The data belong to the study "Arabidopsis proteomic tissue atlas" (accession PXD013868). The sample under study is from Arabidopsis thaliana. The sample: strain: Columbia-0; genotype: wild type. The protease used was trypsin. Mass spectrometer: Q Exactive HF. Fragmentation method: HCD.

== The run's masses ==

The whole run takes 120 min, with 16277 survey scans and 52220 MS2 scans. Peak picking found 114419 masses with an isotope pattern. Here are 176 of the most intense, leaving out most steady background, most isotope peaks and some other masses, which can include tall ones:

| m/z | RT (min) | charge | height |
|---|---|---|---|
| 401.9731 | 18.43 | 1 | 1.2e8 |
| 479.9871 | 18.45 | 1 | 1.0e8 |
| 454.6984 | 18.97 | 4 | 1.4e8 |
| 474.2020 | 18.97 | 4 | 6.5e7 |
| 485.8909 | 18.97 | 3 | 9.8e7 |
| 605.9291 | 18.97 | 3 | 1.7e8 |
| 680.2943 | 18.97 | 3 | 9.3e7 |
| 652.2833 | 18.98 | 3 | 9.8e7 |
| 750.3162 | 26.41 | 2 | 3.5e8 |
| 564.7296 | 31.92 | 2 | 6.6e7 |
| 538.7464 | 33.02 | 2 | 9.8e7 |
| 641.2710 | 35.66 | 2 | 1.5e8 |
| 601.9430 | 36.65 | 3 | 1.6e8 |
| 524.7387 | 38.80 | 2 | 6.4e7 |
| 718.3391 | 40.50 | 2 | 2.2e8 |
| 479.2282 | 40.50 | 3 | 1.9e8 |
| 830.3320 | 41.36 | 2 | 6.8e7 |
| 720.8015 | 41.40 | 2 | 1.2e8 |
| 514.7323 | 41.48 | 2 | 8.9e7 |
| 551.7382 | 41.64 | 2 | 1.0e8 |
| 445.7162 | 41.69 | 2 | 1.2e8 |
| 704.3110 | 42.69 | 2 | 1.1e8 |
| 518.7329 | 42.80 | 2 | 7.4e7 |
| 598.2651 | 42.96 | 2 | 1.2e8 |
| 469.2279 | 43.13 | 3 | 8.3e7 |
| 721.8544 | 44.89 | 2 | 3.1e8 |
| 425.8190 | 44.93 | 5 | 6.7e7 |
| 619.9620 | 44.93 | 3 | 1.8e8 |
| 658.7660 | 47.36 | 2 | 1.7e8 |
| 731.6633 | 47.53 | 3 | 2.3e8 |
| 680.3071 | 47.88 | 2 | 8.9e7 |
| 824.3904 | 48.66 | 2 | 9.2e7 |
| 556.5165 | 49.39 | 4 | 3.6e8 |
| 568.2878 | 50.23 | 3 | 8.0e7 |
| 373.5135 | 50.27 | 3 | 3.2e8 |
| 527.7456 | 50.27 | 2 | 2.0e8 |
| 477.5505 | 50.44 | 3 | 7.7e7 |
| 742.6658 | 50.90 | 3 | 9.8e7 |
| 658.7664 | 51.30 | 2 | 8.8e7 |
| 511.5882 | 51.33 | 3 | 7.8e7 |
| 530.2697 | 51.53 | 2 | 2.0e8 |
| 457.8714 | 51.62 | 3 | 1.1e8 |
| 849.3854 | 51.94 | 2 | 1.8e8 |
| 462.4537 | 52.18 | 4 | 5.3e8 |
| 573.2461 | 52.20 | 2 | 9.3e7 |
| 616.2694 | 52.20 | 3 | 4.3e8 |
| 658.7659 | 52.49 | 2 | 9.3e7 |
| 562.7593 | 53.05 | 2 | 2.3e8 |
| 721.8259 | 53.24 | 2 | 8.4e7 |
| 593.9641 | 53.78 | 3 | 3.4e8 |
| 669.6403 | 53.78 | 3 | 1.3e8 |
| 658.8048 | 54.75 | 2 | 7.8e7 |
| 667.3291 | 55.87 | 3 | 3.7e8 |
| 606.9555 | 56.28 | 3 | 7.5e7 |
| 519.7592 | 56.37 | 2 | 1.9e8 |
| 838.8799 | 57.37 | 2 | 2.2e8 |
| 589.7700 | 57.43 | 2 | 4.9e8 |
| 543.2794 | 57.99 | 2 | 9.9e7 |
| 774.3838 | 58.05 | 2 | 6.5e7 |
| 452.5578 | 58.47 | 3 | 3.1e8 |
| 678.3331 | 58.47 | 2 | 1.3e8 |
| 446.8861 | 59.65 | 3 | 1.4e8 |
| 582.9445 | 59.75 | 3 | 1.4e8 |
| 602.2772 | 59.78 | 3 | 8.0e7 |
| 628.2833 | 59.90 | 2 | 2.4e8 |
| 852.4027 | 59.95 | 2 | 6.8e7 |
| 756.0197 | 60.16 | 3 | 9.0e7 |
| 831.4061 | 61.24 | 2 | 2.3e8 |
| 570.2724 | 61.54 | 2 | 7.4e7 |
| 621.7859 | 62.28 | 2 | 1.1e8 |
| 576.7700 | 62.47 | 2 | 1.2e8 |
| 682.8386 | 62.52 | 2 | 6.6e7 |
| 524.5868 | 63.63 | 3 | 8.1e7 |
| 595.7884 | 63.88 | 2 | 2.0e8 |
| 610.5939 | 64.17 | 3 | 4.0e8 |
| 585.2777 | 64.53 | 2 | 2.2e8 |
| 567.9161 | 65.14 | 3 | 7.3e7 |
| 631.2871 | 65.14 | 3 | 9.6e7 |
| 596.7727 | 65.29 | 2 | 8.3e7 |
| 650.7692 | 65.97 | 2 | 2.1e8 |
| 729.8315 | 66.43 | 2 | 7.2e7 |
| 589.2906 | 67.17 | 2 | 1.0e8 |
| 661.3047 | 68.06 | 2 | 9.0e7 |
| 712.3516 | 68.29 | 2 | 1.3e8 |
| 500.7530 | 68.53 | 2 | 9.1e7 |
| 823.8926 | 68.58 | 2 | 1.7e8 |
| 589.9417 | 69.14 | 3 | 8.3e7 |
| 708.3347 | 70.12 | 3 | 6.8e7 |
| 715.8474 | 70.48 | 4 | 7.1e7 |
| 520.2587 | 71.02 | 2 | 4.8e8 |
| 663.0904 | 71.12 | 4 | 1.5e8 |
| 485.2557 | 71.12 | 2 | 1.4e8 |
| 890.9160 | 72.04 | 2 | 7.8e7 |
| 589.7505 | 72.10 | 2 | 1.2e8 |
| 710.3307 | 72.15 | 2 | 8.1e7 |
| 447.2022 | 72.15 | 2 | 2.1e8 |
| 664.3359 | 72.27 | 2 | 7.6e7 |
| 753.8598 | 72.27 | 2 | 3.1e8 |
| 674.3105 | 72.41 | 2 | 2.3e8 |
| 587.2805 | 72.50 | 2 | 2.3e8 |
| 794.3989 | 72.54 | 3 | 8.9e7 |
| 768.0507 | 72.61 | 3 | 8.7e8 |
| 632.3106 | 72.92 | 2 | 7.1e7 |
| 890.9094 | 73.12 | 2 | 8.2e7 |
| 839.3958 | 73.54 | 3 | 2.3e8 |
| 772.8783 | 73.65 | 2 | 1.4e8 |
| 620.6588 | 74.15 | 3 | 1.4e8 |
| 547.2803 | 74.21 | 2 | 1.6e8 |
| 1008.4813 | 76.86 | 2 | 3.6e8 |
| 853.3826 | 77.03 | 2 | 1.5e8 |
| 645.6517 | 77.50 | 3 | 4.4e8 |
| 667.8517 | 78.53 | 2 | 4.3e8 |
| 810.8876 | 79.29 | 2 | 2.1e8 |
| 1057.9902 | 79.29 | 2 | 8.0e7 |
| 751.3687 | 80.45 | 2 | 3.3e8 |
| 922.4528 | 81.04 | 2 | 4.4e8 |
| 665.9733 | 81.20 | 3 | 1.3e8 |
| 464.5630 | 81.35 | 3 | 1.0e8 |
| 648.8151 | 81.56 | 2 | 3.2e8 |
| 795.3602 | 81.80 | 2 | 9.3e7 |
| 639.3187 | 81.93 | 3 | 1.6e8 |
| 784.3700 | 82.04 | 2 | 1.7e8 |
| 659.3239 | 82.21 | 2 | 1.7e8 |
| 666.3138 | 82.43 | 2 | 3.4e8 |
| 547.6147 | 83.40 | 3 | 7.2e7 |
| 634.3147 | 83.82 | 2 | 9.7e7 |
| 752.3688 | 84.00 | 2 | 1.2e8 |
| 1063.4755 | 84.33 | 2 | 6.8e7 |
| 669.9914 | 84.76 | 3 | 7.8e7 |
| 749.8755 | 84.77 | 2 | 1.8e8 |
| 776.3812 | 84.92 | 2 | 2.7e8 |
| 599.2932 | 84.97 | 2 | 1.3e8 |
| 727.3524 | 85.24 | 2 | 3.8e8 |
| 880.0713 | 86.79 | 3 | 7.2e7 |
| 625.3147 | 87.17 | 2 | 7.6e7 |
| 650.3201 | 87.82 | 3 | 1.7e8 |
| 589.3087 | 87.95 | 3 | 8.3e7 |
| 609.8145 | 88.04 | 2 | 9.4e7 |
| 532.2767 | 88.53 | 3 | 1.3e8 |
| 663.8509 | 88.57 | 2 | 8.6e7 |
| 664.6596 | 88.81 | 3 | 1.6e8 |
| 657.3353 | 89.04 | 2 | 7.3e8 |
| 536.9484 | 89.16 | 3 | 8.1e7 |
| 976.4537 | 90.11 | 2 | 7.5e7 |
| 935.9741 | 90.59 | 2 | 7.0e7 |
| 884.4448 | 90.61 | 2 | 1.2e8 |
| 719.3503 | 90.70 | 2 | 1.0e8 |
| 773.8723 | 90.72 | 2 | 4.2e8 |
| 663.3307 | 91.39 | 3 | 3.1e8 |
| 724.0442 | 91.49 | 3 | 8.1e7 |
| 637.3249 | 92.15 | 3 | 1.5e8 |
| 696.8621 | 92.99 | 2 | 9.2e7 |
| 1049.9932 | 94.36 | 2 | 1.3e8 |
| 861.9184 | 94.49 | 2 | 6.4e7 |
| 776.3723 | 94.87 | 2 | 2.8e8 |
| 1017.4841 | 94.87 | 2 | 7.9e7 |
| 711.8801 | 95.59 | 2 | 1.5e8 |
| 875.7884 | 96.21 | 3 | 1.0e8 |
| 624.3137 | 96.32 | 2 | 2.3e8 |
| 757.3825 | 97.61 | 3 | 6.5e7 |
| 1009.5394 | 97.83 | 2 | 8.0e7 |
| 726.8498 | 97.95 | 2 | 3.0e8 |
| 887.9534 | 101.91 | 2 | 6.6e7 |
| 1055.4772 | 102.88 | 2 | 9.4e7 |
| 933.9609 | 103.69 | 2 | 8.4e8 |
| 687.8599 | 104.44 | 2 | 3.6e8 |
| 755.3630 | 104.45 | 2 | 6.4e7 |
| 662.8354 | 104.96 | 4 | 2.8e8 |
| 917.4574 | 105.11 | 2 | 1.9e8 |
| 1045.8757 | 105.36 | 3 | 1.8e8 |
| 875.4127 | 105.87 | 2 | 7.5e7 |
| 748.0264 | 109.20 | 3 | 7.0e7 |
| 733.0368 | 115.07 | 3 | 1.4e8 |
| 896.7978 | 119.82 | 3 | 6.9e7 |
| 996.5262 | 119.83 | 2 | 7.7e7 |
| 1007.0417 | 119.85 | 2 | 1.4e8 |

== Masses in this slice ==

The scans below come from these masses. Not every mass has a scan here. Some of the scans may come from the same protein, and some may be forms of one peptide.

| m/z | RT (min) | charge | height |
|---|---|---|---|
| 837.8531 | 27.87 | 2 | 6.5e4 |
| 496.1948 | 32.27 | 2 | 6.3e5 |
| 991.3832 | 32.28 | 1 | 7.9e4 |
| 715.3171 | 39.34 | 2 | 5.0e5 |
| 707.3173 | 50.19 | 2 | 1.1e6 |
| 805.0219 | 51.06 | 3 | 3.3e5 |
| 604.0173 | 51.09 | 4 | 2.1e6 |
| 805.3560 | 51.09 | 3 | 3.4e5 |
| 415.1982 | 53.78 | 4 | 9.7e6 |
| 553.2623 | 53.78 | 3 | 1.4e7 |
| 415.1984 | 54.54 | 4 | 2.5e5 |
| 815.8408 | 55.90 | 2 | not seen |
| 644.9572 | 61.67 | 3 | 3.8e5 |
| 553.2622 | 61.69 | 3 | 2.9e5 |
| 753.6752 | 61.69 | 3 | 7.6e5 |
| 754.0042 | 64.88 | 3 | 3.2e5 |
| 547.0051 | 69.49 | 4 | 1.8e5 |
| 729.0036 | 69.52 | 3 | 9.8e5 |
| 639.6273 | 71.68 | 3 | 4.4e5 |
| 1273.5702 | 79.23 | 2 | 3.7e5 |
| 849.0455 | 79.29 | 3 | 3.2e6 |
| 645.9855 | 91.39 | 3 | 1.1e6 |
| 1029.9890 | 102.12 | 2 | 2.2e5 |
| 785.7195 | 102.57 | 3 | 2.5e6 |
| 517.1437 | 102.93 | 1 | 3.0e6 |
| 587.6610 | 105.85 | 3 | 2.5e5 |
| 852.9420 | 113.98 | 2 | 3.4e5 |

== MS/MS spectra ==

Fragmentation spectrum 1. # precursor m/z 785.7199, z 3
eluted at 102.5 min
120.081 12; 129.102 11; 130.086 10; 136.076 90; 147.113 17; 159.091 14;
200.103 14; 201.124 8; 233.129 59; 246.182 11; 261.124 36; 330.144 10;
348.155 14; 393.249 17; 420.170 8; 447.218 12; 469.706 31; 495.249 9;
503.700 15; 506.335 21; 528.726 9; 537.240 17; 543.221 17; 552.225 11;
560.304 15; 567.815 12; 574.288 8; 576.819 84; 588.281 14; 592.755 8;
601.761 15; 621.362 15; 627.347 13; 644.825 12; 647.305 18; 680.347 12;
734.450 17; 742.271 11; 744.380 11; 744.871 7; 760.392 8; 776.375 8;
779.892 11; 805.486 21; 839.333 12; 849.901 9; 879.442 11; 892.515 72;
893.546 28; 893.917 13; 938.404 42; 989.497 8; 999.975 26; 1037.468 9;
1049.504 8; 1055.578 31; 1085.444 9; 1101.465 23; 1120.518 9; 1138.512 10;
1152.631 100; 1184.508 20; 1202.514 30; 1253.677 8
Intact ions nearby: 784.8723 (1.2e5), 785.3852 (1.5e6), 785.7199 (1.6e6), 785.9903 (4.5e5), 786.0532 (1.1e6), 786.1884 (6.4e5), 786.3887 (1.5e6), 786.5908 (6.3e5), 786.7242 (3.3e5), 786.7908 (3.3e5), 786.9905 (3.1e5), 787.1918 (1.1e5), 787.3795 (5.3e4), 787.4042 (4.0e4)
Peptide call: VPHM[+15.9949]LDNDYTPYSALDIFVK at M+1
Reliability: 0.98
Close rivals: none found
Assigned peaks: 1152.63 [y10] | 136.08 [imm Y] | 576.82 [y10²⁺] | 892.52 [y8] | 233.13 [int(PY-CO)] | 938.40 [b8] | 261.12 [int(PY)] | 1055.58 [y9] | 469.71 [b8²⁺] | 1202.51 [b10] | 1101.47 [b9] | 805.49 [y7] | 506.34 [y4] | 1184.51 [b10-H2O] | 647.31 [int(PYSALD)] | 393.25 [y3] | 147.11 [y1] | 734.45 [y6] | 621.36 [y5] | 601.76 [b10²⁺] | 348.16 [int(PYS)] | 627.35 [y11²⁺] | 120.08 [imm F] | 567.82 [y10-H2O²⁺] | 129.10 [y1-H2O] | 246.18 [y2] | 1138.51 [b10-CH4SO] | 330.14 [int(PYS-H2O)] | 130.09 [y1-NH3] | 1037.47 [b9-CH4SO] | 592.76 [b10-H2O²⁺] | 1253.68 [y11]

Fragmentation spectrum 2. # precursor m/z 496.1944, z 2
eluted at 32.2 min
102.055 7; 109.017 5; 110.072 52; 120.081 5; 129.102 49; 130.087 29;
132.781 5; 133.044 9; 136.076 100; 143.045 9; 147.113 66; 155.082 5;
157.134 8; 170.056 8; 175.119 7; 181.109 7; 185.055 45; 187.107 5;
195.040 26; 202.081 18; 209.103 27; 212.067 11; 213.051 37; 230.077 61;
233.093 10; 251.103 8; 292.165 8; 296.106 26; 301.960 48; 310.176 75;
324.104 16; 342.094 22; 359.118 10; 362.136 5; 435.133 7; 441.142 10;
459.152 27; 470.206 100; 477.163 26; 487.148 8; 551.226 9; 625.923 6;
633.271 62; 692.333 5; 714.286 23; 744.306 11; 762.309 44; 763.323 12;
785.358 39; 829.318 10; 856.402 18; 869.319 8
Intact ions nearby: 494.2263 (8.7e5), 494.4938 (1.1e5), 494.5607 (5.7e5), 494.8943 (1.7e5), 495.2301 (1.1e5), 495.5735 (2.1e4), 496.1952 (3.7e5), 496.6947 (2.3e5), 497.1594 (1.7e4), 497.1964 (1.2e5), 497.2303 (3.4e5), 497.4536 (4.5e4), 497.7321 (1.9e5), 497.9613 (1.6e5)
Peptide call: DNEYC[+57.0215]YK
Reliability: 0.99
Close rivals: none found
Assigned peaks: 470.21 [y3] | 136.08 [imm Y] | 310.18 [y2] | 147.11 [y1] | 633.27 [y4] | 230.08 [b2] | 129.10 [y1-H2O] | 762.31 [y5] | 213.05 [b2-NH3] | 130.09 [y1-NH3] | 296.11 [int(YC[+57.0215]-CO)] | 342.09 [b3-NH3] | 202.08 [a2] | 324.10 [int(YC[+57.0215])] | 744.31 [y5-H2O] | 212.07 [b2-H2O] | 359.12 [b3] | 133.04 [imm C(cam)] | 292.17 [y2-H2O] | 102.06 [imm E]

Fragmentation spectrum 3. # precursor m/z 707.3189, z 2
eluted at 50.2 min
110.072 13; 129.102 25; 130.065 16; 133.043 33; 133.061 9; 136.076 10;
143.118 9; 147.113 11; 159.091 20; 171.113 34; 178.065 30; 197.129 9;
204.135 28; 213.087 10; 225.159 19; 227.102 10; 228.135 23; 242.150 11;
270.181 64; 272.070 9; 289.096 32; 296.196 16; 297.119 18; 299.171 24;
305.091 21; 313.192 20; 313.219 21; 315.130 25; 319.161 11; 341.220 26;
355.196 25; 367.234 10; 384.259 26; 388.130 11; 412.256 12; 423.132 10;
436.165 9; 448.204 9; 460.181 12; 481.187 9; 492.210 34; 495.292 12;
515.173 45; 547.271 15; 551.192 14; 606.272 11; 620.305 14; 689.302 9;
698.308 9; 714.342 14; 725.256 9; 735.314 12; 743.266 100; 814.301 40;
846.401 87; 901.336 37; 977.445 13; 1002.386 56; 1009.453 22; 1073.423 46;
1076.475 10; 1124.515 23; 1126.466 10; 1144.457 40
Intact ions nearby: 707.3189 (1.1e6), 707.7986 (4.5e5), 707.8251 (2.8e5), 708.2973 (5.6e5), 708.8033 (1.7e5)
Peptide call: LGVAATSAPMHDDE
Reliability: 0.99
Close rivals: none found
Assigned peaks: 743.27 [y6] | 270.18 [b3] | 1002.39 [y9] | 1073.42 [y10] | 515.17 [y4] | 1144.46 [y11] | 814.30 [y7] | 901.34 [y8] | 171.11 [b2] | 341.22 [b4] | 384.26 [a5] | 299.17 [int(GVAA)] | 228.14 [int(GVA)] | 110.07 [imm H] | 412.26 [b5] | 495.29 [b6-H2O] | 242.15 [int(VAA)] | 698.31 [precursor-H2O²⁺] | 143.12 [a2] | 481.19 [int(PMHD)] | 725.26 [y6-H2O]

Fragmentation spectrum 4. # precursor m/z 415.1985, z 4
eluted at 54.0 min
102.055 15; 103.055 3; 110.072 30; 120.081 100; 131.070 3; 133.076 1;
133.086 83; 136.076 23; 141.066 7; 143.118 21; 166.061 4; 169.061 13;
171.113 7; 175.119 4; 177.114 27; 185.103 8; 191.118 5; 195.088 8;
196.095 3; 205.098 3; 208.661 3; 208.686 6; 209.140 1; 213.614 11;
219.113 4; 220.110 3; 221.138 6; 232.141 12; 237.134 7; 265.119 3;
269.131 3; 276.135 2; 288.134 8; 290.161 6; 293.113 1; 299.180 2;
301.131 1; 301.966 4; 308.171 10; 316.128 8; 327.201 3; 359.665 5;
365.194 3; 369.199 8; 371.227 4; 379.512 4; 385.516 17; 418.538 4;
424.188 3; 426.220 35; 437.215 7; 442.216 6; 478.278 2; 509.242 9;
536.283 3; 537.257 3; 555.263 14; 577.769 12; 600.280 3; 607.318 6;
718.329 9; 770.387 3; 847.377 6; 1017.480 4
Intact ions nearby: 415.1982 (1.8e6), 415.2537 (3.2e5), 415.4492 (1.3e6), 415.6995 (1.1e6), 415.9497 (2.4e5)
Peptide call: EGFAVHGIEYEGHGR
Reliability: 0.99
Close rivals: none found
Assigned peaks: 120.08 [imm F] | 426.22 [y4] | 110.07 [imm H] | 136.08 [imm Y] | 143.12 [int(AV-CO)] | 385.52 [y10³⁺] | 102.06 [a1] | 555.26 [y5] | 169.06 [b2-H2O] | 232.14 [y2] | 577.77 [y10²⁺] | 213.61 [y4²⁺] | 308.17 [int(AVH)] | 718.33 [y6] | 509.24 [y9²⁺] | 316.13 [b3-H2O] | 195.09 [int(HG)] | 185.10 [y3²⁺] | 369.20 [y3] | 437.22 [int(HGIE)] | 237.13 [int(VH)] | 171.11 [int(AV)] | 847.38 [y7] | 442.22 [y12³⁺] | 359.67 [y6²⁺] | 191.12 [int(FA-CO)] | 1017.48 [y9] | 418.54 [y11³⁺] | 175.12 [y1] | 219.11 [int(FA)] | 537.26 [y5-H2O] | 205.10 [y4-NH3²⁺] | 265.12 [int(EY-CO)] | 424.19 [y7²⁺] | 269.13 [y5-H2O²⁺] | 365.19 [int(AVHG)] | 276.14 [int(GFA)] | 293.11 [int(EY)] | 209.14 [int(VH-CO)]

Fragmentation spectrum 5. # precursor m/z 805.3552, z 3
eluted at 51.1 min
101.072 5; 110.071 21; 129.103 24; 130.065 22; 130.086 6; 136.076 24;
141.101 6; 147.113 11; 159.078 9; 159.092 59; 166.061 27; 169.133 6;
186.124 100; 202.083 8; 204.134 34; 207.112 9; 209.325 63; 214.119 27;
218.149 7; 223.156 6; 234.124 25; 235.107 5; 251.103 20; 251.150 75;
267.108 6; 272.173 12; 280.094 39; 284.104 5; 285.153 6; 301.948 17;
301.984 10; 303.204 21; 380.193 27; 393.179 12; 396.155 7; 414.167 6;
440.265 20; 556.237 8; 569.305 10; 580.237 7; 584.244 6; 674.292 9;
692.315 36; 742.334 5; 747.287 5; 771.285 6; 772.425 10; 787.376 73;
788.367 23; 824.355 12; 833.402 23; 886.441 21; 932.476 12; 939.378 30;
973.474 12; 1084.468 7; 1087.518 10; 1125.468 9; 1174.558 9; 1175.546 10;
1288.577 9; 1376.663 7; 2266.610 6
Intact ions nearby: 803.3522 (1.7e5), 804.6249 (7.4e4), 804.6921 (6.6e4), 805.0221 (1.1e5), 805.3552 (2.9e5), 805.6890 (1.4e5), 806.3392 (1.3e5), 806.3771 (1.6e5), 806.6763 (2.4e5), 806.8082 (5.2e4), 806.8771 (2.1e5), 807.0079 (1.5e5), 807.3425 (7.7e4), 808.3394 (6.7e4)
Peptide call: IHEGSNGEDWNSNSVSMEHVGK at M+1
Reliability: 0.98
Close rivals: none found
Assigned peaks: 186.12 [y2-H2O] | 251.15 [b2] | 787.38 [y7] | 159.09 [imm W] | 204.13 [y2] | 939.38 [b9] | 380.19 [b3] | 129.10 [y1-H2O] | 303.20 [y3] | 110.07 [imm H] | 886.44 [y8] | 440.27 [y4] | 973.47 [y9] | 824.36 [b8] | 147.11 [y1] | 569.31 [y5] | 1087.52 [y10] | 1288.58 [y12] | 1174.56 [y11] | 1125.47 [b10] | 202.08 [int(SN)] | 267.11 [int(HE)] | 130.09 [y1-NH3] | 285.15 [y5²⁺] | 223.16 [a2]

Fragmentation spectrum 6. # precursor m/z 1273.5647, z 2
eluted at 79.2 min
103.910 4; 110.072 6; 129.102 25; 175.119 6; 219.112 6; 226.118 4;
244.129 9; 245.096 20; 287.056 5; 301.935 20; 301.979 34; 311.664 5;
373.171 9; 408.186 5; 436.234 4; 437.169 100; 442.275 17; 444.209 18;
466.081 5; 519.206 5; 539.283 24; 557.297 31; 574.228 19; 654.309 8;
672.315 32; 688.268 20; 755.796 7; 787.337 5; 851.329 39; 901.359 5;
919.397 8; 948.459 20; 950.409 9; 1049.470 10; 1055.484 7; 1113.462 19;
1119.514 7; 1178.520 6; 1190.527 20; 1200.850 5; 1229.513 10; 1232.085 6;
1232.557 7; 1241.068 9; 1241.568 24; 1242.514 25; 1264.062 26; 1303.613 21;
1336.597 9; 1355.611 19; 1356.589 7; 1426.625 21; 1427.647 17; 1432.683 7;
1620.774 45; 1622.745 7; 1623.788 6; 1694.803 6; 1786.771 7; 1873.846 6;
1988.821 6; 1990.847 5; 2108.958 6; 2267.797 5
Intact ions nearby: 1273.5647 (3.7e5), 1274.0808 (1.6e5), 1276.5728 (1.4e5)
Peptide call: EADKIDSC[+57.0215]SLAIEYVYNHPM[+15.9949]SS at M+1
Reliability: 0.99
Close rivals: none found
Assigned peaks: 437.17 [y4] | 851.33 [y7] | 672.32 [b6] | 557.30 [b5] | 1264.06 [precursor-H2O²⁺] | 1242.51 [y10] | 1241.57 [precursor-CH4SO²⁺ isotope] | 539.28 [b5-H2O] | 1426.63 [y12] | 1303.61 [b12] | 688.27 [y6] | 1190.53 [b11] | 245.10 [int(PM[+15.9949])] | 1355.61 [y11] | 574.23 [y5] | 1113.46 [y9] | 444.21 [b4] | 1049.47 [y9-CH4SO] | 950.41 [y8] | 373.17 [y4-CH4SO] | 1241.07 [precursor-CH4SO²⁺] | 244.13 [int(DK)] | 919.40 [b8] | 654.31 [b6-H2O] | 1432.68 [b13] | 1786.77 [y15] | 1119.51 [b10] | 2108.96 [b18] | 1873.85 [y16] | 1694.80 [b15] | 110.07 [imm H] | 1988.82 [y17] | 901.36 [b8-H2O] | 787.34 [y7-CH4SO]

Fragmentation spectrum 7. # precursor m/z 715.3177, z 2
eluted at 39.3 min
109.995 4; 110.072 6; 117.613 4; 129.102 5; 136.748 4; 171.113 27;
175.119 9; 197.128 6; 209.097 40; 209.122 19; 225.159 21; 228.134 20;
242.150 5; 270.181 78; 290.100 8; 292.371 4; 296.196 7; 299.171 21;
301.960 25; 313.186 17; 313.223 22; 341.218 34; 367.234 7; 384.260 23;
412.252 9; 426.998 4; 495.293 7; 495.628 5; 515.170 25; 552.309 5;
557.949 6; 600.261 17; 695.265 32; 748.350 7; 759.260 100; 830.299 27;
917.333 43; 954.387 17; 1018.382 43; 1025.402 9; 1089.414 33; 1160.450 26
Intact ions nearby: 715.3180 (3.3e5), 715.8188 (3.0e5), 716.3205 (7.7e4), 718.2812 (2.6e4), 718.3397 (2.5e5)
Compared with scan 3, the neutral mass is about 16.00 Da heavier. Shared peaks include that scan's b2, b3, b4, b5 and y4. Moved by the same mass: scan 3's y6 to 759.26, y7 to 830.30, y8 to 917.33, y9 to 1018.38, y10 to 1089.41.
Peptide call: LGVAATSAPM[+15.9949]HDDE
Reliability: 0.99
Close rivals: none found
Assigned peaks: 759.26 [y6] | 270.18 [b3] | 1018.38 [y9] | 917.33 [y8] | 341.22 [b4] | 1089.41 [y10] | 695.27 [y6-CH4SO] | 830.30 [y7] | 171.11 [b2] | 1160.45 [y11] | 515.17 [y4] | 384.26 [a5] | 313.22 [a4] | 299.17 [int(GVAA)] | 228.13 [int(GVA)] | 412.25 [b5] | 495.29 [b6-H2O] | 110.07 [imm H] | 242.15 [int(VAA)]

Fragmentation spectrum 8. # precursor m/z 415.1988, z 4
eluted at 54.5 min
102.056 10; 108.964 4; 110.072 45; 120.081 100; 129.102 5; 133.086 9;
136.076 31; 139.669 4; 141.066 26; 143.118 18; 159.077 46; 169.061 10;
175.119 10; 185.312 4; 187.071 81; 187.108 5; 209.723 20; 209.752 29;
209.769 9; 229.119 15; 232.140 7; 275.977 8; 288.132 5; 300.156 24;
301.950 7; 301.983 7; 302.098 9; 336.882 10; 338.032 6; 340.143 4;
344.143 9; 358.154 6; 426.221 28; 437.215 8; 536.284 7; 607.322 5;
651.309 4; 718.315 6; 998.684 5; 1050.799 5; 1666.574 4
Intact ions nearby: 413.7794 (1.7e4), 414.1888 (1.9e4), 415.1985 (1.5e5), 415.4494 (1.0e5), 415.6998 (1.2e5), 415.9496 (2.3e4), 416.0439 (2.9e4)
The same precursor as scan 4. The peaks in common include that scan's y1, y2 and y4.
Peptide call: EGFAVHGIEYEGHGR
Reliability: 0.90
Close rivals: none found
Assigned peaks: 120.08 [imm F] | 187.07 [b2] | 159.08 [a2] | 110.07 [imm H] | 136.08 [imm Y] | 426.22 [y4] | 300.16 [int(GIE)] | 102.06 [a1] | 169.06 [b2-H2O] | 175.12 [y1] | 437.22 [int(HGIE)] | 232.14 [y2]

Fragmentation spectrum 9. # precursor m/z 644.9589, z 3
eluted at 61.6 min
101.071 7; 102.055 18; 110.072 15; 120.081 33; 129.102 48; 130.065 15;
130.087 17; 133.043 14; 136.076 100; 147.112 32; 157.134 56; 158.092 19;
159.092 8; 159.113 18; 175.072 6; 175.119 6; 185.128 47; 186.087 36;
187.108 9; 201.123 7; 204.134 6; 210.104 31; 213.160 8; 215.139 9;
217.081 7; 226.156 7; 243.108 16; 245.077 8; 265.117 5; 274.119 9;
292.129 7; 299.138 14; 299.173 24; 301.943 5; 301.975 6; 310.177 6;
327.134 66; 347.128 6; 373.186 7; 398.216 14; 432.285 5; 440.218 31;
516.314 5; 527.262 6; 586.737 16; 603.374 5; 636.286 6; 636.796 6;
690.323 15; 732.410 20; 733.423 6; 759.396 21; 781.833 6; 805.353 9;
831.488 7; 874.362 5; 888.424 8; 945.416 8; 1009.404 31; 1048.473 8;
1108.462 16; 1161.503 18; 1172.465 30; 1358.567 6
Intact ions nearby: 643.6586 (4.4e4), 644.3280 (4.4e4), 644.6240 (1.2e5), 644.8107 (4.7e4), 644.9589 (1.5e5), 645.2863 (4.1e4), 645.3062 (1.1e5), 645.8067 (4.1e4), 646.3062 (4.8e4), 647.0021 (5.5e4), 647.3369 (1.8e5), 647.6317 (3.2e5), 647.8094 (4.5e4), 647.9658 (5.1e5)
Peptide call: LANAGFSVYGM[+15.9949]DYEGHGK at M+1
Reliability: 0.99
Close rivals: none found
Assigned peaks: 136.08 [imm Y] | 157.13 [a2] | 129.10 [y1-H2O] | 185.13 [b2] | 186.09 [int(AN)] | 120.08 [imm F] | 147.11 [y1] | 1009.40 [y9] | 1172.47 [y10] | 299.17 [b3] | 158.09 [int(AN-CO)] | 102.06 [imm E] | 130.09 [y1-NH3] | 243.11 [int(NAG)] | 586.74 [y10²⁺] | 1108.46 [y10-CH4SO] | 690.32 [y6] | 110.07 [imm H] | 398.22 [y4] | 274.12 [int(GFS-H2O)] | 805.35 [y7] | 187.11 [y2-NH3] | 292.13 [int(GFS)] | 204.13 [y2] | 1358.57 [y12] | 527.26 [y5] | 781.83 [y14²⁺] | 874.36 [y16²⁺]

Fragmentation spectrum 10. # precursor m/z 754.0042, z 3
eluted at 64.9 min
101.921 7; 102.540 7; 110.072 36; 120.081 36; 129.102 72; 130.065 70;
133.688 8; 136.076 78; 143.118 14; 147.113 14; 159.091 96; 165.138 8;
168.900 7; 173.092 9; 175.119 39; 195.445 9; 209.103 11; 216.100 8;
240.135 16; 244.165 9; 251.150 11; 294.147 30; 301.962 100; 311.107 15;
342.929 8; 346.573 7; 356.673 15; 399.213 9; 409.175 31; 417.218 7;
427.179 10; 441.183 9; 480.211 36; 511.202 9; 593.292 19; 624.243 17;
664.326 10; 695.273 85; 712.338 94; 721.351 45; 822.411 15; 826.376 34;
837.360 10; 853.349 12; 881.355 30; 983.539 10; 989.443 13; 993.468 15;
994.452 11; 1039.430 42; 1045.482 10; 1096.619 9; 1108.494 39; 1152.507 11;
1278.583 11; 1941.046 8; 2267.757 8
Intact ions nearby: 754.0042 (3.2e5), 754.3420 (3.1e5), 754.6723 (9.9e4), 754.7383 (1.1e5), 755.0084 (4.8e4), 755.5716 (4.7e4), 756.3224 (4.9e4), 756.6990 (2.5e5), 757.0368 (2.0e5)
Peptide call: HAN[+0.9840]GENAWTGIDGNTGAIADM[+15.9949]K
Reliability: 0.80
Close rivals: HANGEN[+0.9840]AWTGIDGNTGAIADM[+15.9949]K 0.15
Assigned peaks, taking the likeliest candidate: 159.09 [imm W] | 695.27 [b7] | 129.10 [y1-H2O] | 721.35 [y7] | 1039.43 [b10] | 1108.49 [y11] | 480.21 [y4] | 110.07 [imm H] | 409.18 [y3] | 881.36 [b8] | 294.15 [y2] | 593.29 [y5] | 624.24 [b6] | 993.47 [y10] | 822.41 [y8] | 147.11 [y1] | 1278.58 [y13] | 1152.51 [b11] | 209.10 [b2] | 664.33 [y6] | 511.20 [b10-H2O²⁺] | 441.18 [b8²⁺] | 216.10 [int(NT)]

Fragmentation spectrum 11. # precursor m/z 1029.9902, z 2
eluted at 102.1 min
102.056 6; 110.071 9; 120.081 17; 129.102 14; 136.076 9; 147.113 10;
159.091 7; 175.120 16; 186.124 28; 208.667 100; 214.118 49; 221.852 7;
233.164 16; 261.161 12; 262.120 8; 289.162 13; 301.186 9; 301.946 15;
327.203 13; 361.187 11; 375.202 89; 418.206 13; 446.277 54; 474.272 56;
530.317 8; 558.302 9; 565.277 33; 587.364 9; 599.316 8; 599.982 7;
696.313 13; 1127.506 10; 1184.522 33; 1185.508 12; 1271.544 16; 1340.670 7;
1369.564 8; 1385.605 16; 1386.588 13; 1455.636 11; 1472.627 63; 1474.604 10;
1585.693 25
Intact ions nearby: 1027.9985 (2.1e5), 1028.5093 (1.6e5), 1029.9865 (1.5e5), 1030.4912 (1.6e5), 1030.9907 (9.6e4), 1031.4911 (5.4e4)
Peptide call: LFNVISNSGGTSWMFENR
Reliability: 0.99
Close rivals: none found
Assigned peaks: 375.20 [b3] | 1472.63 [y13] | 474.27 [b4] | 446.28 [a4] | 214.12 [int(NV)] | 1184.52 [y10] | 565.28 [y4] | 186.12 [int(NV-CO)] | 1585.69 [y14] | 120.08 [imm F] | 233.16 [a2] | 175.12 [y1] | 1271.54 [y11] | 1385.61 [y12] | 289.16 [y2] | 418.21 [y3] | 327.20 [int(NVI)] | 696.31 [y5] | 261.16 [b2] | 361.19 [int(FNV)] | 1127.51 [y9] | 587.36 [b5] | 262.12 [int(FN)] | 159.09 [imm W] | 102.06 [imm E]

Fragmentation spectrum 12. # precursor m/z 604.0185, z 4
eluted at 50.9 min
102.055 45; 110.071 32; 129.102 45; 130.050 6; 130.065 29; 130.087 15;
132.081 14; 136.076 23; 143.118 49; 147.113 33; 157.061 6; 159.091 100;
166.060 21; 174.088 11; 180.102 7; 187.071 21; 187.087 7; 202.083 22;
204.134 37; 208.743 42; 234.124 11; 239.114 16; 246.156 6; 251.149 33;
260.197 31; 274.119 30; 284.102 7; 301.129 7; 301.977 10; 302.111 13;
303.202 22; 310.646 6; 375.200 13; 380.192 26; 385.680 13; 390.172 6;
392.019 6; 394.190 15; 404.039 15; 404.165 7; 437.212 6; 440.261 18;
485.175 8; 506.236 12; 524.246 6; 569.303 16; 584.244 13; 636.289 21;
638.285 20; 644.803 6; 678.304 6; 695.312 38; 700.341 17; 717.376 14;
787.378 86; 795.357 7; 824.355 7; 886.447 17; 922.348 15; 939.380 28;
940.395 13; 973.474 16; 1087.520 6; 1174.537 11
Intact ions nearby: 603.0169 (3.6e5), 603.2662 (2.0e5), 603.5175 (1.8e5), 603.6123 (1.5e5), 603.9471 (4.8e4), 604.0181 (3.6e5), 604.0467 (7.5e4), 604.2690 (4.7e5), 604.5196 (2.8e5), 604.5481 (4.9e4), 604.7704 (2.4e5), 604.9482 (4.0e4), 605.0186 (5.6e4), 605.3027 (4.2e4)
Peptide call: IHEGSNGEDWNSNSVSMEHVGK
Reliability: 0.99
Close rivals: none found
Assigned peaks: 159.09 [imm W] | 787.38 [y7] | 129.10 [y1-H2O] | 102.06 [imm E] | 695.31 [b7] | 204.13 [y2] | 251.15 [b2] | 147.11 [y1] | 110.07 [imm H] | 274.12 [int(DW-CO)] | 939.38 [b9] | 380.19 [b3] | 303.20 [y3] | 202.08 [int(SN)] | 636.29 [y12-NH3²⁺] | 187.07 [int(EG)] | 638.29 [b6] | 440.26 [y4] | 700.34 [y6] | 886.45 [y8] | 973.47 [y9] | 569.30 [y5] | 394.19 [y7²⁺] | 130.09 [y1-NH3] | 922.35 [b9-NH3] | 302.11 [int(DW)] | 385.68 [y7-NH3²⁺] | 506.24 [b5-H2O] | 174.09 [int(SN-CO)] | 234.12 [y6³⁺] | 1174.54 [y11] | 301.13 [int(WN)] | 824.36 [b8] | 404.17 [b8-NH3²⁺] | 795.36 [y14²⁺] | 644.80 [y12²⁺] | 1087.52 [y10] | 437.21 [b4] | 310.65 [b6-H2O²⁺] | 524.25 [b5]

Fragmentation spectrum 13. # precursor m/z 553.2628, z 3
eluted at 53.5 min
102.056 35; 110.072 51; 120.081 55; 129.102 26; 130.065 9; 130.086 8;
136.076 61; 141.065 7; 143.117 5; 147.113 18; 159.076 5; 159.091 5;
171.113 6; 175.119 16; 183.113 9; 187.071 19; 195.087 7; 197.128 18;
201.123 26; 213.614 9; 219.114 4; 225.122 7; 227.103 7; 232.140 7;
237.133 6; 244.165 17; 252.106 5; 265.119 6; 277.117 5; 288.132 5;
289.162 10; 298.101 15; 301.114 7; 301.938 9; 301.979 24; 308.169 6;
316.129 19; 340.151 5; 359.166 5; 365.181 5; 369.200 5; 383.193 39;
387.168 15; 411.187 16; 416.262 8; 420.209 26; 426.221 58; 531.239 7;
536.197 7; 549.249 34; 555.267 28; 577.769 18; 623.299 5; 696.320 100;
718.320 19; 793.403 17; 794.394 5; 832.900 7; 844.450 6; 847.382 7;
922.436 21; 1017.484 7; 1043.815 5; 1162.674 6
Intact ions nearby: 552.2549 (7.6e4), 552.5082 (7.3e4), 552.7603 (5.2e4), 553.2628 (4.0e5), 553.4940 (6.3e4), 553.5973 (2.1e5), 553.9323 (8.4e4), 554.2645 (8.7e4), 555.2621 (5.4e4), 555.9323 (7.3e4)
The same neutral mass as scan 8, in a different charge state. Recurring here: that scan's b2, y1, y2 and y4.
Peptide call: EGFAVHGIEYEGHGR
Reliability: 0.99
Close rivals: none found
Assigned peaks: 136.08 [imm Y] | 426.22 [y4] | 120.08 [imm F] | 110.07 [imm H] | 102.06 [a1] | 555.27 [y5] | 922.44 [b9-H2O] | 316.13 [b3-H2O] | 718.32 [y6] | 187.07 [b2] | 577.77 [y10²⁺] | 793.40 [b8-H2O] | 175.12 [y1] | 387.17 [b4-H2O] | 213.61 [y4²⁺] | 195.09 [int(HG)] | 232.14 [y2] | 1017.48 [y9] | 237.13 [int(VH)] | 308.17 [int(AVH)] | 171.11 [int(AV)] | 369.20 [y3] | 159.08 [a2] | 623.30 [b6-H2O] | 143.12 [int(AV-CO)] | 219.11 [int(FA)]

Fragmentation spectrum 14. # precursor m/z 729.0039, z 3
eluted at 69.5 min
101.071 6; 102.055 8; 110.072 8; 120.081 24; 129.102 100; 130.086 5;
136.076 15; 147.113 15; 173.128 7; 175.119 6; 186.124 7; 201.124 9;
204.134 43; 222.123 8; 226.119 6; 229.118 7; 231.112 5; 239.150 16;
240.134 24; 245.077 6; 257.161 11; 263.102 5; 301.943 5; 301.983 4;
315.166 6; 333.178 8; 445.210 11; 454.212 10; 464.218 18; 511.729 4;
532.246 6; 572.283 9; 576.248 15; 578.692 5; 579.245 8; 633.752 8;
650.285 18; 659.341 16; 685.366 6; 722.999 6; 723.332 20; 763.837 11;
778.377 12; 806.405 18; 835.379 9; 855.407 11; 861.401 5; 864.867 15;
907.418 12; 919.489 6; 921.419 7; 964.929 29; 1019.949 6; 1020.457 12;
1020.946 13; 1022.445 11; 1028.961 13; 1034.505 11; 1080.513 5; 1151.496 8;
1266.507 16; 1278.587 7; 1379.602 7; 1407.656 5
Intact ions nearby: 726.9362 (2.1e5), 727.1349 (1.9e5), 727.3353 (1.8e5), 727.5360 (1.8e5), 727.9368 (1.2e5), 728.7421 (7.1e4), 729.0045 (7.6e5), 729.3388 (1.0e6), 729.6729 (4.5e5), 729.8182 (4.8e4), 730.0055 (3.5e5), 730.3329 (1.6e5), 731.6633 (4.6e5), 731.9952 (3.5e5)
Peptide call: KQSISDFLDEDEKADMEGK
Reliability: 0.99
Close rivals: none found
Assigned peaks: 129.10 [y1-H2O] | 204.13 [y2] | 964.93 [y17²⁺] | 240.13 [b2-NH3] | 120.08 [b2-H2O²⁺] | 723.33 [precursor-NH3³⁺] | 806.41 [b7] | 464.22 [y4] | 650.29 [y6] | 659.34 [b6] | 1266.51 [y11] | 239.15 [b2-H2O] | 147.11 [y1] | 864.87 [y15²⁺] | 576.25 [y10²⁺] | 1028.96 [y18²⁺] | 907.42 [y8] | 1020.46 [b18²⁺ isotope] | 778.38 [y7] | 763.84 [y13²⁺] | 257.16 [b2] | 445.21 [y8-H2O²⁺] | 1034.51 [b9] | 1022.45 [y9] | 454.21 [y8²⁺] | 201.12 [int(SI)] | 333.18 [y3] | 102.06 [imm E] | 579.25 [y5] | 1151.50 [y10] | 1278.59 [b11] | 229.12 [int(LD)] | 1379.60 [y12] | 186.12 [y2-H2O] | 921.42 [y16²⁺] | 173.13 [int(SI-CO)] | 245.08 [int(DE)] | 101.07 [imm Q] | 1019.95 [b18²⁺] | 315.17 [y3-H2O] | 723.00 [precursor-H2O³⁺] | 919.49 [b8] | 130.09 [y1-NH3] | 861.40 [b15²⁺] | 263.10 [int(DF)] | 511.73 [y9²⁺]

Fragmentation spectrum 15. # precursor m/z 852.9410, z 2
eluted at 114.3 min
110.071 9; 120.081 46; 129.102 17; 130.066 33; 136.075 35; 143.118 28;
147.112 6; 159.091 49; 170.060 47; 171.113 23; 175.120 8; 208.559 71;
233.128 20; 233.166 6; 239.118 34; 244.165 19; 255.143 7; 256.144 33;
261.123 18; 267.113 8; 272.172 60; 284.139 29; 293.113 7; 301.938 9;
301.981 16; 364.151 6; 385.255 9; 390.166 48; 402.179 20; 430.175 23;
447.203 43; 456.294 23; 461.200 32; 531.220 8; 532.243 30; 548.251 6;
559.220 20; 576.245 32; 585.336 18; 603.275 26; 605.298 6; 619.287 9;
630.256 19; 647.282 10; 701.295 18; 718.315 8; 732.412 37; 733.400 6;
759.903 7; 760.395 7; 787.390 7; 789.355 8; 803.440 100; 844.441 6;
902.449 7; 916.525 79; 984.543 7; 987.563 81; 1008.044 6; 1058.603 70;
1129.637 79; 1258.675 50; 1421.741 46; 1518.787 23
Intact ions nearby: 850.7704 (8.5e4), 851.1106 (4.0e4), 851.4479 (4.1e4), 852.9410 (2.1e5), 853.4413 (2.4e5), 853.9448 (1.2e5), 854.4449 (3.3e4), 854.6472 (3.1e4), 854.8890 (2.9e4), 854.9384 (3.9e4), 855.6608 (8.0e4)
Peptide call: WPYEAAAIAFEAIPR
Reliability: 0.99
Close rivals: none found
Assigned peaks: 803.44 [y7] | 987.56 [y9] | 1129.64 [y11] | 916.53 [y8] | 1058.60 [y10] | 272.17 [y2] | 1258.68 [y12] | 159.09 [imm W] | 390.17 [int(PYE)] | 1421.74 [y13] | 120.08 [imm F] | 447.20 [b3] | 732.41 [y6] | 136.08 [imm Y] | 256.14 [a2] | 461.20 [int(PYEA)] | 576.25 [b4] | 532.24 [int(PYEAA)] | 284.14 [b2] | 603.28 [int(PYEAAA)] | 1518.79 [y14] | 456.29 [y4] | 233.13 [int(PY-CO)] | 585.34 [y5] | 261.12 [int(PY)] | 647.28 [b5] | 385.26 [y3] | 619.29 [a5] | 718.32 [b6] | 175.12 [y1] | 789.36 [b7] | 255.14 [y2-NH3] | 759.90 [y14²⁺] | 293.11 [int(YE)] | 902.45 [b8] | 364.15 [int(YEA)] | 548.25 [a4]

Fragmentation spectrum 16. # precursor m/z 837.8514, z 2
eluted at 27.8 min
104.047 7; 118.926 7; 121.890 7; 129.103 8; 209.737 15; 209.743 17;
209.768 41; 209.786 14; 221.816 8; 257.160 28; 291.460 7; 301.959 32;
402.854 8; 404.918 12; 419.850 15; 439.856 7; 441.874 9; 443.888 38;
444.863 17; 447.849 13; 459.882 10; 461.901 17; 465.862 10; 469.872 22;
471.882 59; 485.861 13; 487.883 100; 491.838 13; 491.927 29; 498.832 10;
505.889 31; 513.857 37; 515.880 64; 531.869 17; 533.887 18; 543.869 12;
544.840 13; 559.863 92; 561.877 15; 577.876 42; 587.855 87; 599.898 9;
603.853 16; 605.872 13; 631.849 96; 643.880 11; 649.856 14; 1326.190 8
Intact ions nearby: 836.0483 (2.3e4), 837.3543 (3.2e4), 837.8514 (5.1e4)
Peptide call: no peptide assigned

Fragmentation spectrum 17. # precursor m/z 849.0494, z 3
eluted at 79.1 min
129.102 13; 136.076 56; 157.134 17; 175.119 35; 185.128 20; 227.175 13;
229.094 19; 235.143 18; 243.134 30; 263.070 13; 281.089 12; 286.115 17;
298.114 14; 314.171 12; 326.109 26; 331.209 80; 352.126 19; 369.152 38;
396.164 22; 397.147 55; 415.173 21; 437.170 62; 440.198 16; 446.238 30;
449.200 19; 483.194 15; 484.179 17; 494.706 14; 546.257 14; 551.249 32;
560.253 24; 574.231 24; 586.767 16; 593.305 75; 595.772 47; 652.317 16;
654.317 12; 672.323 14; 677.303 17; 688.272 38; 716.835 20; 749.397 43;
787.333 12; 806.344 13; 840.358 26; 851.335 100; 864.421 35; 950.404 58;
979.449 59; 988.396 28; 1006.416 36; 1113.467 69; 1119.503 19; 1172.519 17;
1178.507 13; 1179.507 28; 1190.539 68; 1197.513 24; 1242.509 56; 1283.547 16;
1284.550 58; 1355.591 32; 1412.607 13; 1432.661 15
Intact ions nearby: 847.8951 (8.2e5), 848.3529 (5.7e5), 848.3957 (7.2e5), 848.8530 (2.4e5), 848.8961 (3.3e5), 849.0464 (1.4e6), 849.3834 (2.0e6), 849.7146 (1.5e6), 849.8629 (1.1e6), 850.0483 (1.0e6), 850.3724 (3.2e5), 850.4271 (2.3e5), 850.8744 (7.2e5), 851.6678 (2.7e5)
Peptide call: EADKIDSC[+57.0215]SLAIEYVYNHPM[+15.9949]SS
Reliability: 0.99
Close rivals: none found
Assigned peaks: 851.34 [y7] | 1113.47 [y9] | 1190.54 [b11] | 437.17 [y4] | 950.40 [y8] | 1242.51 [y10] | 136.08 [imm Y] | 595.77 [b11²⁺] | 688.27 [y6] | 1006.42 [b9] | 1355.59 [y11] | 551.25 [b10-H2O²⁺] | 243.13 [int(IE)] | 988.40 [b9-H2O] | 560.25 [b10²⁺] | 574.23 [y5] | 415.17 [int(YNH)] | 716.84 [b13²⁺] | 185.13 [int(LA)] | 1119.50 [b10] | 1172.52 [b11-H2O] | 157.13 [int(LA-CO)] | 652.32 [b12²⁺] | 586.77 [b11-H2O²⁺] | 1432.66 [b13] | 494.71 [b9-H2O²⁺] | 672.32 [b6] | 1178.51 [y10-CH4SO] | 314.17 [int(AIE)] | 787.33 [y7-CH4SO]

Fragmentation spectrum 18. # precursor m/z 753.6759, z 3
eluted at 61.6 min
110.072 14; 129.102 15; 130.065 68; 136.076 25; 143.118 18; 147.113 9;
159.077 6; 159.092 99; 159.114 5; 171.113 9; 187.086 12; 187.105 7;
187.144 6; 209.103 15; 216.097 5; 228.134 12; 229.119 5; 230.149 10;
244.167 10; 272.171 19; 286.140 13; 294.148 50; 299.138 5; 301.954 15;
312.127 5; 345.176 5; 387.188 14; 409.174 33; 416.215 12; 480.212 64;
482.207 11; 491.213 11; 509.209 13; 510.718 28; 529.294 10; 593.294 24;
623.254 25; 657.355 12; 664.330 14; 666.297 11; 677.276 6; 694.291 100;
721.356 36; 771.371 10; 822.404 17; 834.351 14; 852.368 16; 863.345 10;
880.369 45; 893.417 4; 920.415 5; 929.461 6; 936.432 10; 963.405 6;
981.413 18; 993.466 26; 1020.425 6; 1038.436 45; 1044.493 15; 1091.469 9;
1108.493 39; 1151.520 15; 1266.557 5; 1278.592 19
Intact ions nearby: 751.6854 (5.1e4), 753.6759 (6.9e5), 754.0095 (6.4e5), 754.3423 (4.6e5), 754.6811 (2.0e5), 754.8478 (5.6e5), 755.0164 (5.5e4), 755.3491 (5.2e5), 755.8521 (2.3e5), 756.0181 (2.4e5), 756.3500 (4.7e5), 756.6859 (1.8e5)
Peptide call: HANGENAWTGIDGNTGAIADM[+15.9949]K
Reliability: 0.99
Close rivals: none found
Assigned peaks: 694.29 [b7] | 159.09 [imm W] | 480.21 [y4] | 294.15 [y2] | 1038.44 [b10] | 880.37 [b8] | 1108.49 [y11] | 721.36 [y7] | 409.17 [y3] | 510.72 [b10-H2O²⁺] | 993.47 [y10] | 623.25 [b6] | 593.29 [y5] | 1278.59 [y13] | 143.12 [int(GI-CO)] | 981.41 [b9] | 822.40 [y8] | 852.37 [a8] | 129.10 [y1-H2O] | 1151.52 [b11] | 209.10 [b2] | 1044.49 [y11-CH4SO] | 110.07 [imm H] | 387.19 [int(TGID)] | 664.33 [y6] | 509.21 [b5] | 286.14 [int(GID)] | 657.36 [y7-CH4SO] | 416.22 [y4-CH4SO] | 666.30 [a7] | 482.21 [b9-H2O²⁺] | 491.21 [b9²⁺] | 863.35 [b8-NH3] | 529.29 [y5-CH4SO] | 230.15 [y2-CH4SO] | 1091.47 [y11-NH3] | 147.11 [y1] | 171.11 [int(GI)] | 1020.43 [b10-H2O] | 159.08 [int(TG)] | 963.41 [b9-H2O] | 929.46 [y10-CH4SO] | 345.18 [y3-CH4SO] | 229.12 [int(ID)] | 1266.56 [b12] | 312.13 [b6²⁺] | 216.10 [int(NT)]

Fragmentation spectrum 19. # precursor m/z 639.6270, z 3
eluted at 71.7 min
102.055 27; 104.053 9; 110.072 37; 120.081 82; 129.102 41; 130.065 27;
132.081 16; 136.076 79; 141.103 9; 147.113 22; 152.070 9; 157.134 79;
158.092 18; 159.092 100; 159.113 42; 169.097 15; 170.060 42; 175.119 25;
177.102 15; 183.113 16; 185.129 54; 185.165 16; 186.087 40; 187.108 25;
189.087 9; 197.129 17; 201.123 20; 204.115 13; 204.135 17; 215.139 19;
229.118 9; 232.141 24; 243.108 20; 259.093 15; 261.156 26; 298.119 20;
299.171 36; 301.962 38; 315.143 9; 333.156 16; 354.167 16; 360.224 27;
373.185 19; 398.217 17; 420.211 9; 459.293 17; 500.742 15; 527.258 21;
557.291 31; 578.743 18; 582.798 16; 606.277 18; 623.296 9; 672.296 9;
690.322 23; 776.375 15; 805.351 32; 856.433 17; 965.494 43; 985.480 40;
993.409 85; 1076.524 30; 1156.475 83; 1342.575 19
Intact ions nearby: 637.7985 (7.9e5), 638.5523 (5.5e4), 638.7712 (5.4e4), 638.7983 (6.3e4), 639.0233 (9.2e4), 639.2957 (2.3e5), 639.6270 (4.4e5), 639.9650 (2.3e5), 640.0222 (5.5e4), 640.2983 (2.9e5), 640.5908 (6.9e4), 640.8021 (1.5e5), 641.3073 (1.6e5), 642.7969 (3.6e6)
Peptide call: LANAGFSVYGMDYEGHGK at M+1
Reliability: 0.99
Close rivals: none found
Assigned peaks: 993.41 [y9] | 1156.48 [y10] | 120.08 [imm F] | 136.08 [imm Y] | 157.13 [a2] | 185.13 [b2] | 129.10 [y1-H2O] | 186.09 [int(AN)] | 110.07 [imm H] | 299.17 [b3] | 805.35 [y7] | 102.06 [imm E] | 187.11 [y2-NH3] | 690.32 [y6] | 147.11 [y1] | 527.26 [y5] | 243.11 [int(NAG)] | 1342.58 [y12] | 578.74 [y10²⁺] | 158.09 [int(AN-CO)] | 398.22 [y4] | 204.14 [y2] | 104.05 [imm M]

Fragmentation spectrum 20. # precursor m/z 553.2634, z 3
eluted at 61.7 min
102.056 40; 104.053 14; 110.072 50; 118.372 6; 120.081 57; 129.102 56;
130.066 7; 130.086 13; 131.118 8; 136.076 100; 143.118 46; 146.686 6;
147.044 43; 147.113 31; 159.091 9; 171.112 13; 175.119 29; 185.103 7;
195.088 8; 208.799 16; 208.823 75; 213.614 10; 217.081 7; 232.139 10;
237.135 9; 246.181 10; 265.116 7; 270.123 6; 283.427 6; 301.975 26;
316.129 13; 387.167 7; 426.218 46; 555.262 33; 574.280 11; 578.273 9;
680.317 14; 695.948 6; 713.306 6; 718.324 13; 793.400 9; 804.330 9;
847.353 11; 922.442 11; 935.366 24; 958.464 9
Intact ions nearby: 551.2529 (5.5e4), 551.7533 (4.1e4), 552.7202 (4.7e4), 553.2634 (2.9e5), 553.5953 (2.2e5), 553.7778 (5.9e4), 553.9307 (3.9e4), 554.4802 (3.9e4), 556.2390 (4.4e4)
Same precursor as scan 13, but 8 min later. Recurring here: that scan's y1, y2, y4, y4²⁺, y5 and y6.
Peptide call: EGFAVHGIEYEGHGR
Reliability: 0.99
Close rivals: none found
Assigned peaks: 136.08 [imm Y] | 120.08 [imm F] | 110.07 [imm H] | 143.12 [int(AV-CO)] | 426.22 [y4] | 102.06 [a1] | 555.26 [y5] | 175.12 [y1] | 680.32 [b7-H2O] | 718.32 [y6] | 316.13 [b3-H2O] | 171.11 [int(AV)] | 922.44 [b9-H2O] | 213.61 [y4²⁺] | 232.14 [y2] | 237.14 [int(VH)] | 793.40 [b8-H2O] | 195.09 [int(HG)] | 387.17 [b4-H2O] | 185.10 [y3²⁺]

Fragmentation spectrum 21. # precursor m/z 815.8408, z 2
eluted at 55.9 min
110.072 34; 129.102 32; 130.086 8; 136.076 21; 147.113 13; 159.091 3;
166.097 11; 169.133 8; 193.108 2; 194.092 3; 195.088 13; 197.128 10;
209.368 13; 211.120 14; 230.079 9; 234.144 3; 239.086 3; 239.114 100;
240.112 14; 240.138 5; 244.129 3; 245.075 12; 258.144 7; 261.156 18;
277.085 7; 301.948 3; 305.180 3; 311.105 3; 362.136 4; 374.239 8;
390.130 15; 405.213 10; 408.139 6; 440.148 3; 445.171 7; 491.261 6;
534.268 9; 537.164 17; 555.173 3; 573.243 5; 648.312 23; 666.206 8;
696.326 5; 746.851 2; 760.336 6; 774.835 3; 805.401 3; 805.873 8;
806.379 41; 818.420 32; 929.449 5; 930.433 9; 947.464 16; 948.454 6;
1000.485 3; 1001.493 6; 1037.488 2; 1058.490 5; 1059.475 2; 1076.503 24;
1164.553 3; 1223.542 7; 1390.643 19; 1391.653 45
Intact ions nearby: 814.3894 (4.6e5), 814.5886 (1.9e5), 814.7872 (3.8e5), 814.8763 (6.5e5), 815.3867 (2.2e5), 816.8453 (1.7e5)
Peptide call: EDYM[+15.9949]EEGINC[+57.0215]LNK
Reliability: 0.99
Close rivals: none found
Assigned peaks: 818.42 [y7] | 129.10 [y1-H2O] | 1076.50 [y9] | 648.31 [y5] | 136.08 [imm Y] | 261.16 [y2] | 537.16 [b4-H2O] | 947.46 [y8] | 390.13 [b3-H2O] | 147.11 [y1] | 245.08 [b2] | 534.27 [y4] | 930.43 [y8-NH3] | 666.21 [b5-H2O] | 130.09 [y1-NH3] | 374.24 [y3] | 1223.54 [y10] | 408.14 [b3] | 1058.49 [y9-H2O] | 929.45 [y8-H2O] | 244.13 [y2-NH3] | 440.15 [int(YM[+15.9949]E)] | 555.17 [b4] | 1059.48 [y9-NH3]
Further peaks fit a co-eluting peptide: HTPEGATLESDWSAK (2+, m/z 814.88): 239.11 [b2] | 305.18 [y3] | 491.26 [y4] | 1164.55 [y11] | 1390.64 [y13]

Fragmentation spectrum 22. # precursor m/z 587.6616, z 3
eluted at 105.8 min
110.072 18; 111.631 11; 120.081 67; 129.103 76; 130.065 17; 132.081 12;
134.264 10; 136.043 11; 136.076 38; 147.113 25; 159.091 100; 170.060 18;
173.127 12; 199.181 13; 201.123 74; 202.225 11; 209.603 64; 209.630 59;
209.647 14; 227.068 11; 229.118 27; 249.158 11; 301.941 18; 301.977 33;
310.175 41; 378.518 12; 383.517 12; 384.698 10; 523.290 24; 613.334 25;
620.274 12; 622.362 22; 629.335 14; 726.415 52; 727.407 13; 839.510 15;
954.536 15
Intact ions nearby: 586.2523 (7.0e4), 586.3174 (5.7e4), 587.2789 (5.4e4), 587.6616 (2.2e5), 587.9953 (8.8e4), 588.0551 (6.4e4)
Peptide call: LIRDDLLNWVVNYK
Reliability: 0.99
Close rivals: none found
Assigned peaks: 159.09 [imm W] | 129.10 [y1-H2O] | 726.42 [b6] | 310.18 [y2] | 136.08 [imm Y] | 147.11 [y1] | 613.33 [b5] | 523.29 [y4] | 622.36 [y5] | 839.51 [b7] | 199.18 [a2]

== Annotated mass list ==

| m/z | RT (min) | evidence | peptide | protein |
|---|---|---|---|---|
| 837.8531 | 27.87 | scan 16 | unlabelled | - |
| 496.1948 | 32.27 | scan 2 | DNEYC[+57.0215]YK | hypothetical protein (A0A7G2ERJ0) |
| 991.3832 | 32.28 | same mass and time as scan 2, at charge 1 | DNEYC[+57.0215]YK | hypothetical protein (A0A7G2ERJ0) |
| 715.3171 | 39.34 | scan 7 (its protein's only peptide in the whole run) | LGVAATSAPM[+15.9949]HDDE | PYL2 (rests on one peptide) |
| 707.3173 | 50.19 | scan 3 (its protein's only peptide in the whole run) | LGVAATSAPMHDDE | PYL2 (rests on one peptide) |
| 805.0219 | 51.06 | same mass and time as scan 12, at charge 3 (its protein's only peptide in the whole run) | IHEGSNGEDWNSNSVSMEHVGK | Uncharacterized protein (A0A654EG87) (rests on one peptide) |
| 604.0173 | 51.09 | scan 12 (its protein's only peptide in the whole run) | IHEGSNGEDWNSNSVSMEHVGK | Uncharacterized protein (A0A654EG87) (rests on one peptide) |
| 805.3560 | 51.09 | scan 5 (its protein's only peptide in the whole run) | IHEGSNGEDWNSNSVSMEHVGK at M+1 | Uncharacterized protein (A0A654EG87) (rests on one peptide) |
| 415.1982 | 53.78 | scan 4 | EGFAVHGIEYEGHGR | hypothetical protein (A0A7G2ERJ0) |
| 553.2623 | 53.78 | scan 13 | EGFAVHGIEYEGHGR | hypothetical protein (A0A7G2ERJ0) |
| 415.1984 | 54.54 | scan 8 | EGFAVHGIEYEGHGR | hypothetical protein (A0A7G2ERJ0) |
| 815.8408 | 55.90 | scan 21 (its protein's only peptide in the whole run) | EDYM[+15.9949]EEGINC[+57.0215]LNK | ARP2 (rests on one peptide) |
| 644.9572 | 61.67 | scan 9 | LANAGFSVYGM[+15.9949]DYEGHGK at M+1 | hypothetical protein (A0A7G2ERJ0) |
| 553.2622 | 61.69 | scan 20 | EGFAVHGIEYEGHGR | hypothetical protein (A0A7G2ERJ0) |
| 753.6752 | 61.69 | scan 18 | HANGENAWTGIDGNTGAIADM[+15.9949]K | CCT3 |
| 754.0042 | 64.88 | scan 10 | HAN[+0.9840]GENAWTGIDGNTGAIADM[+15.9949]K (site uncertain) | CCT3 |
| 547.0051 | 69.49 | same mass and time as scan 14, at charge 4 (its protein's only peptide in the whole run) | KQSISDFLDEDEKADMEGK | TGH (rests on one peptide) |
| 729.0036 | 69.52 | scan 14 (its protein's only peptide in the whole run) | KQSISDFLDEDEKADMEGK | TGH (rests on one peptide) |
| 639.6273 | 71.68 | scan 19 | LANAGFSVYGMDYEGHGK at M+1 | hypothetical protein (A0A7G2ERJ0) |
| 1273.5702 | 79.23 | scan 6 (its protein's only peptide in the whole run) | EADKIDSC[+57.0215]SLAIEYVYNHPM[+15.9949]SS at M+1 | MTACP1 (rests on one peptide) |
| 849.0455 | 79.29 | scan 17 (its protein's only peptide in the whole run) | EADKIDSC[+57.0215]SLAIEYVYNHPM[+15.9949]SS | MTACP1 (rests on one peptide) |
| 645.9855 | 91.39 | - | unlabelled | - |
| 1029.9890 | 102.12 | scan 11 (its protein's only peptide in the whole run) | LFNVISNSGGTSWMFENR | T10O22.24 (Q9LM23) (rests on one peptide) |
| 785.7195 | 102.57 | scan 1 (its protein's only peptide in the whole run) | VPHM[+15.9949]LDNDYTPYSALDIFVK at M+1 | T10O22.24 (Q9LM23) (rests on one peptide) |
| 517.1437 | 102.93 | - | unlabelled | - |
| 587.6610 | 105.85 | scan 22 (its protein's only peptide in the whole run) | LIRDDLLNWVVNYK | PU1 (rests on one peptide) |
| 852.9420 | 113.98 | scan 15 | WPYEAAAIAFEAIPR | CCT3 |

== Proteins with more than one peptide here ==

- Scans 1 and 11: 2 peptides of T10O22.24 (Q9LM23). These scans cover residues 558-595 of its 1486 residues.
- Scans 2, 4, 8, 9, 13, 19 and 20: 3 peptides of hypothetical protein (AT9943_LOCUS13678, A0A7G2ERJ0). These scans cover residues 55-72, 191-197 and 354-368 of its 610 residues.
- Scans 10, 15 and 18: 2 peptides of T-complex protein 1 subunit gamma (CCT3, Q84WV1). These scans cover residues 435-449 and 470-491 of its 555 residues.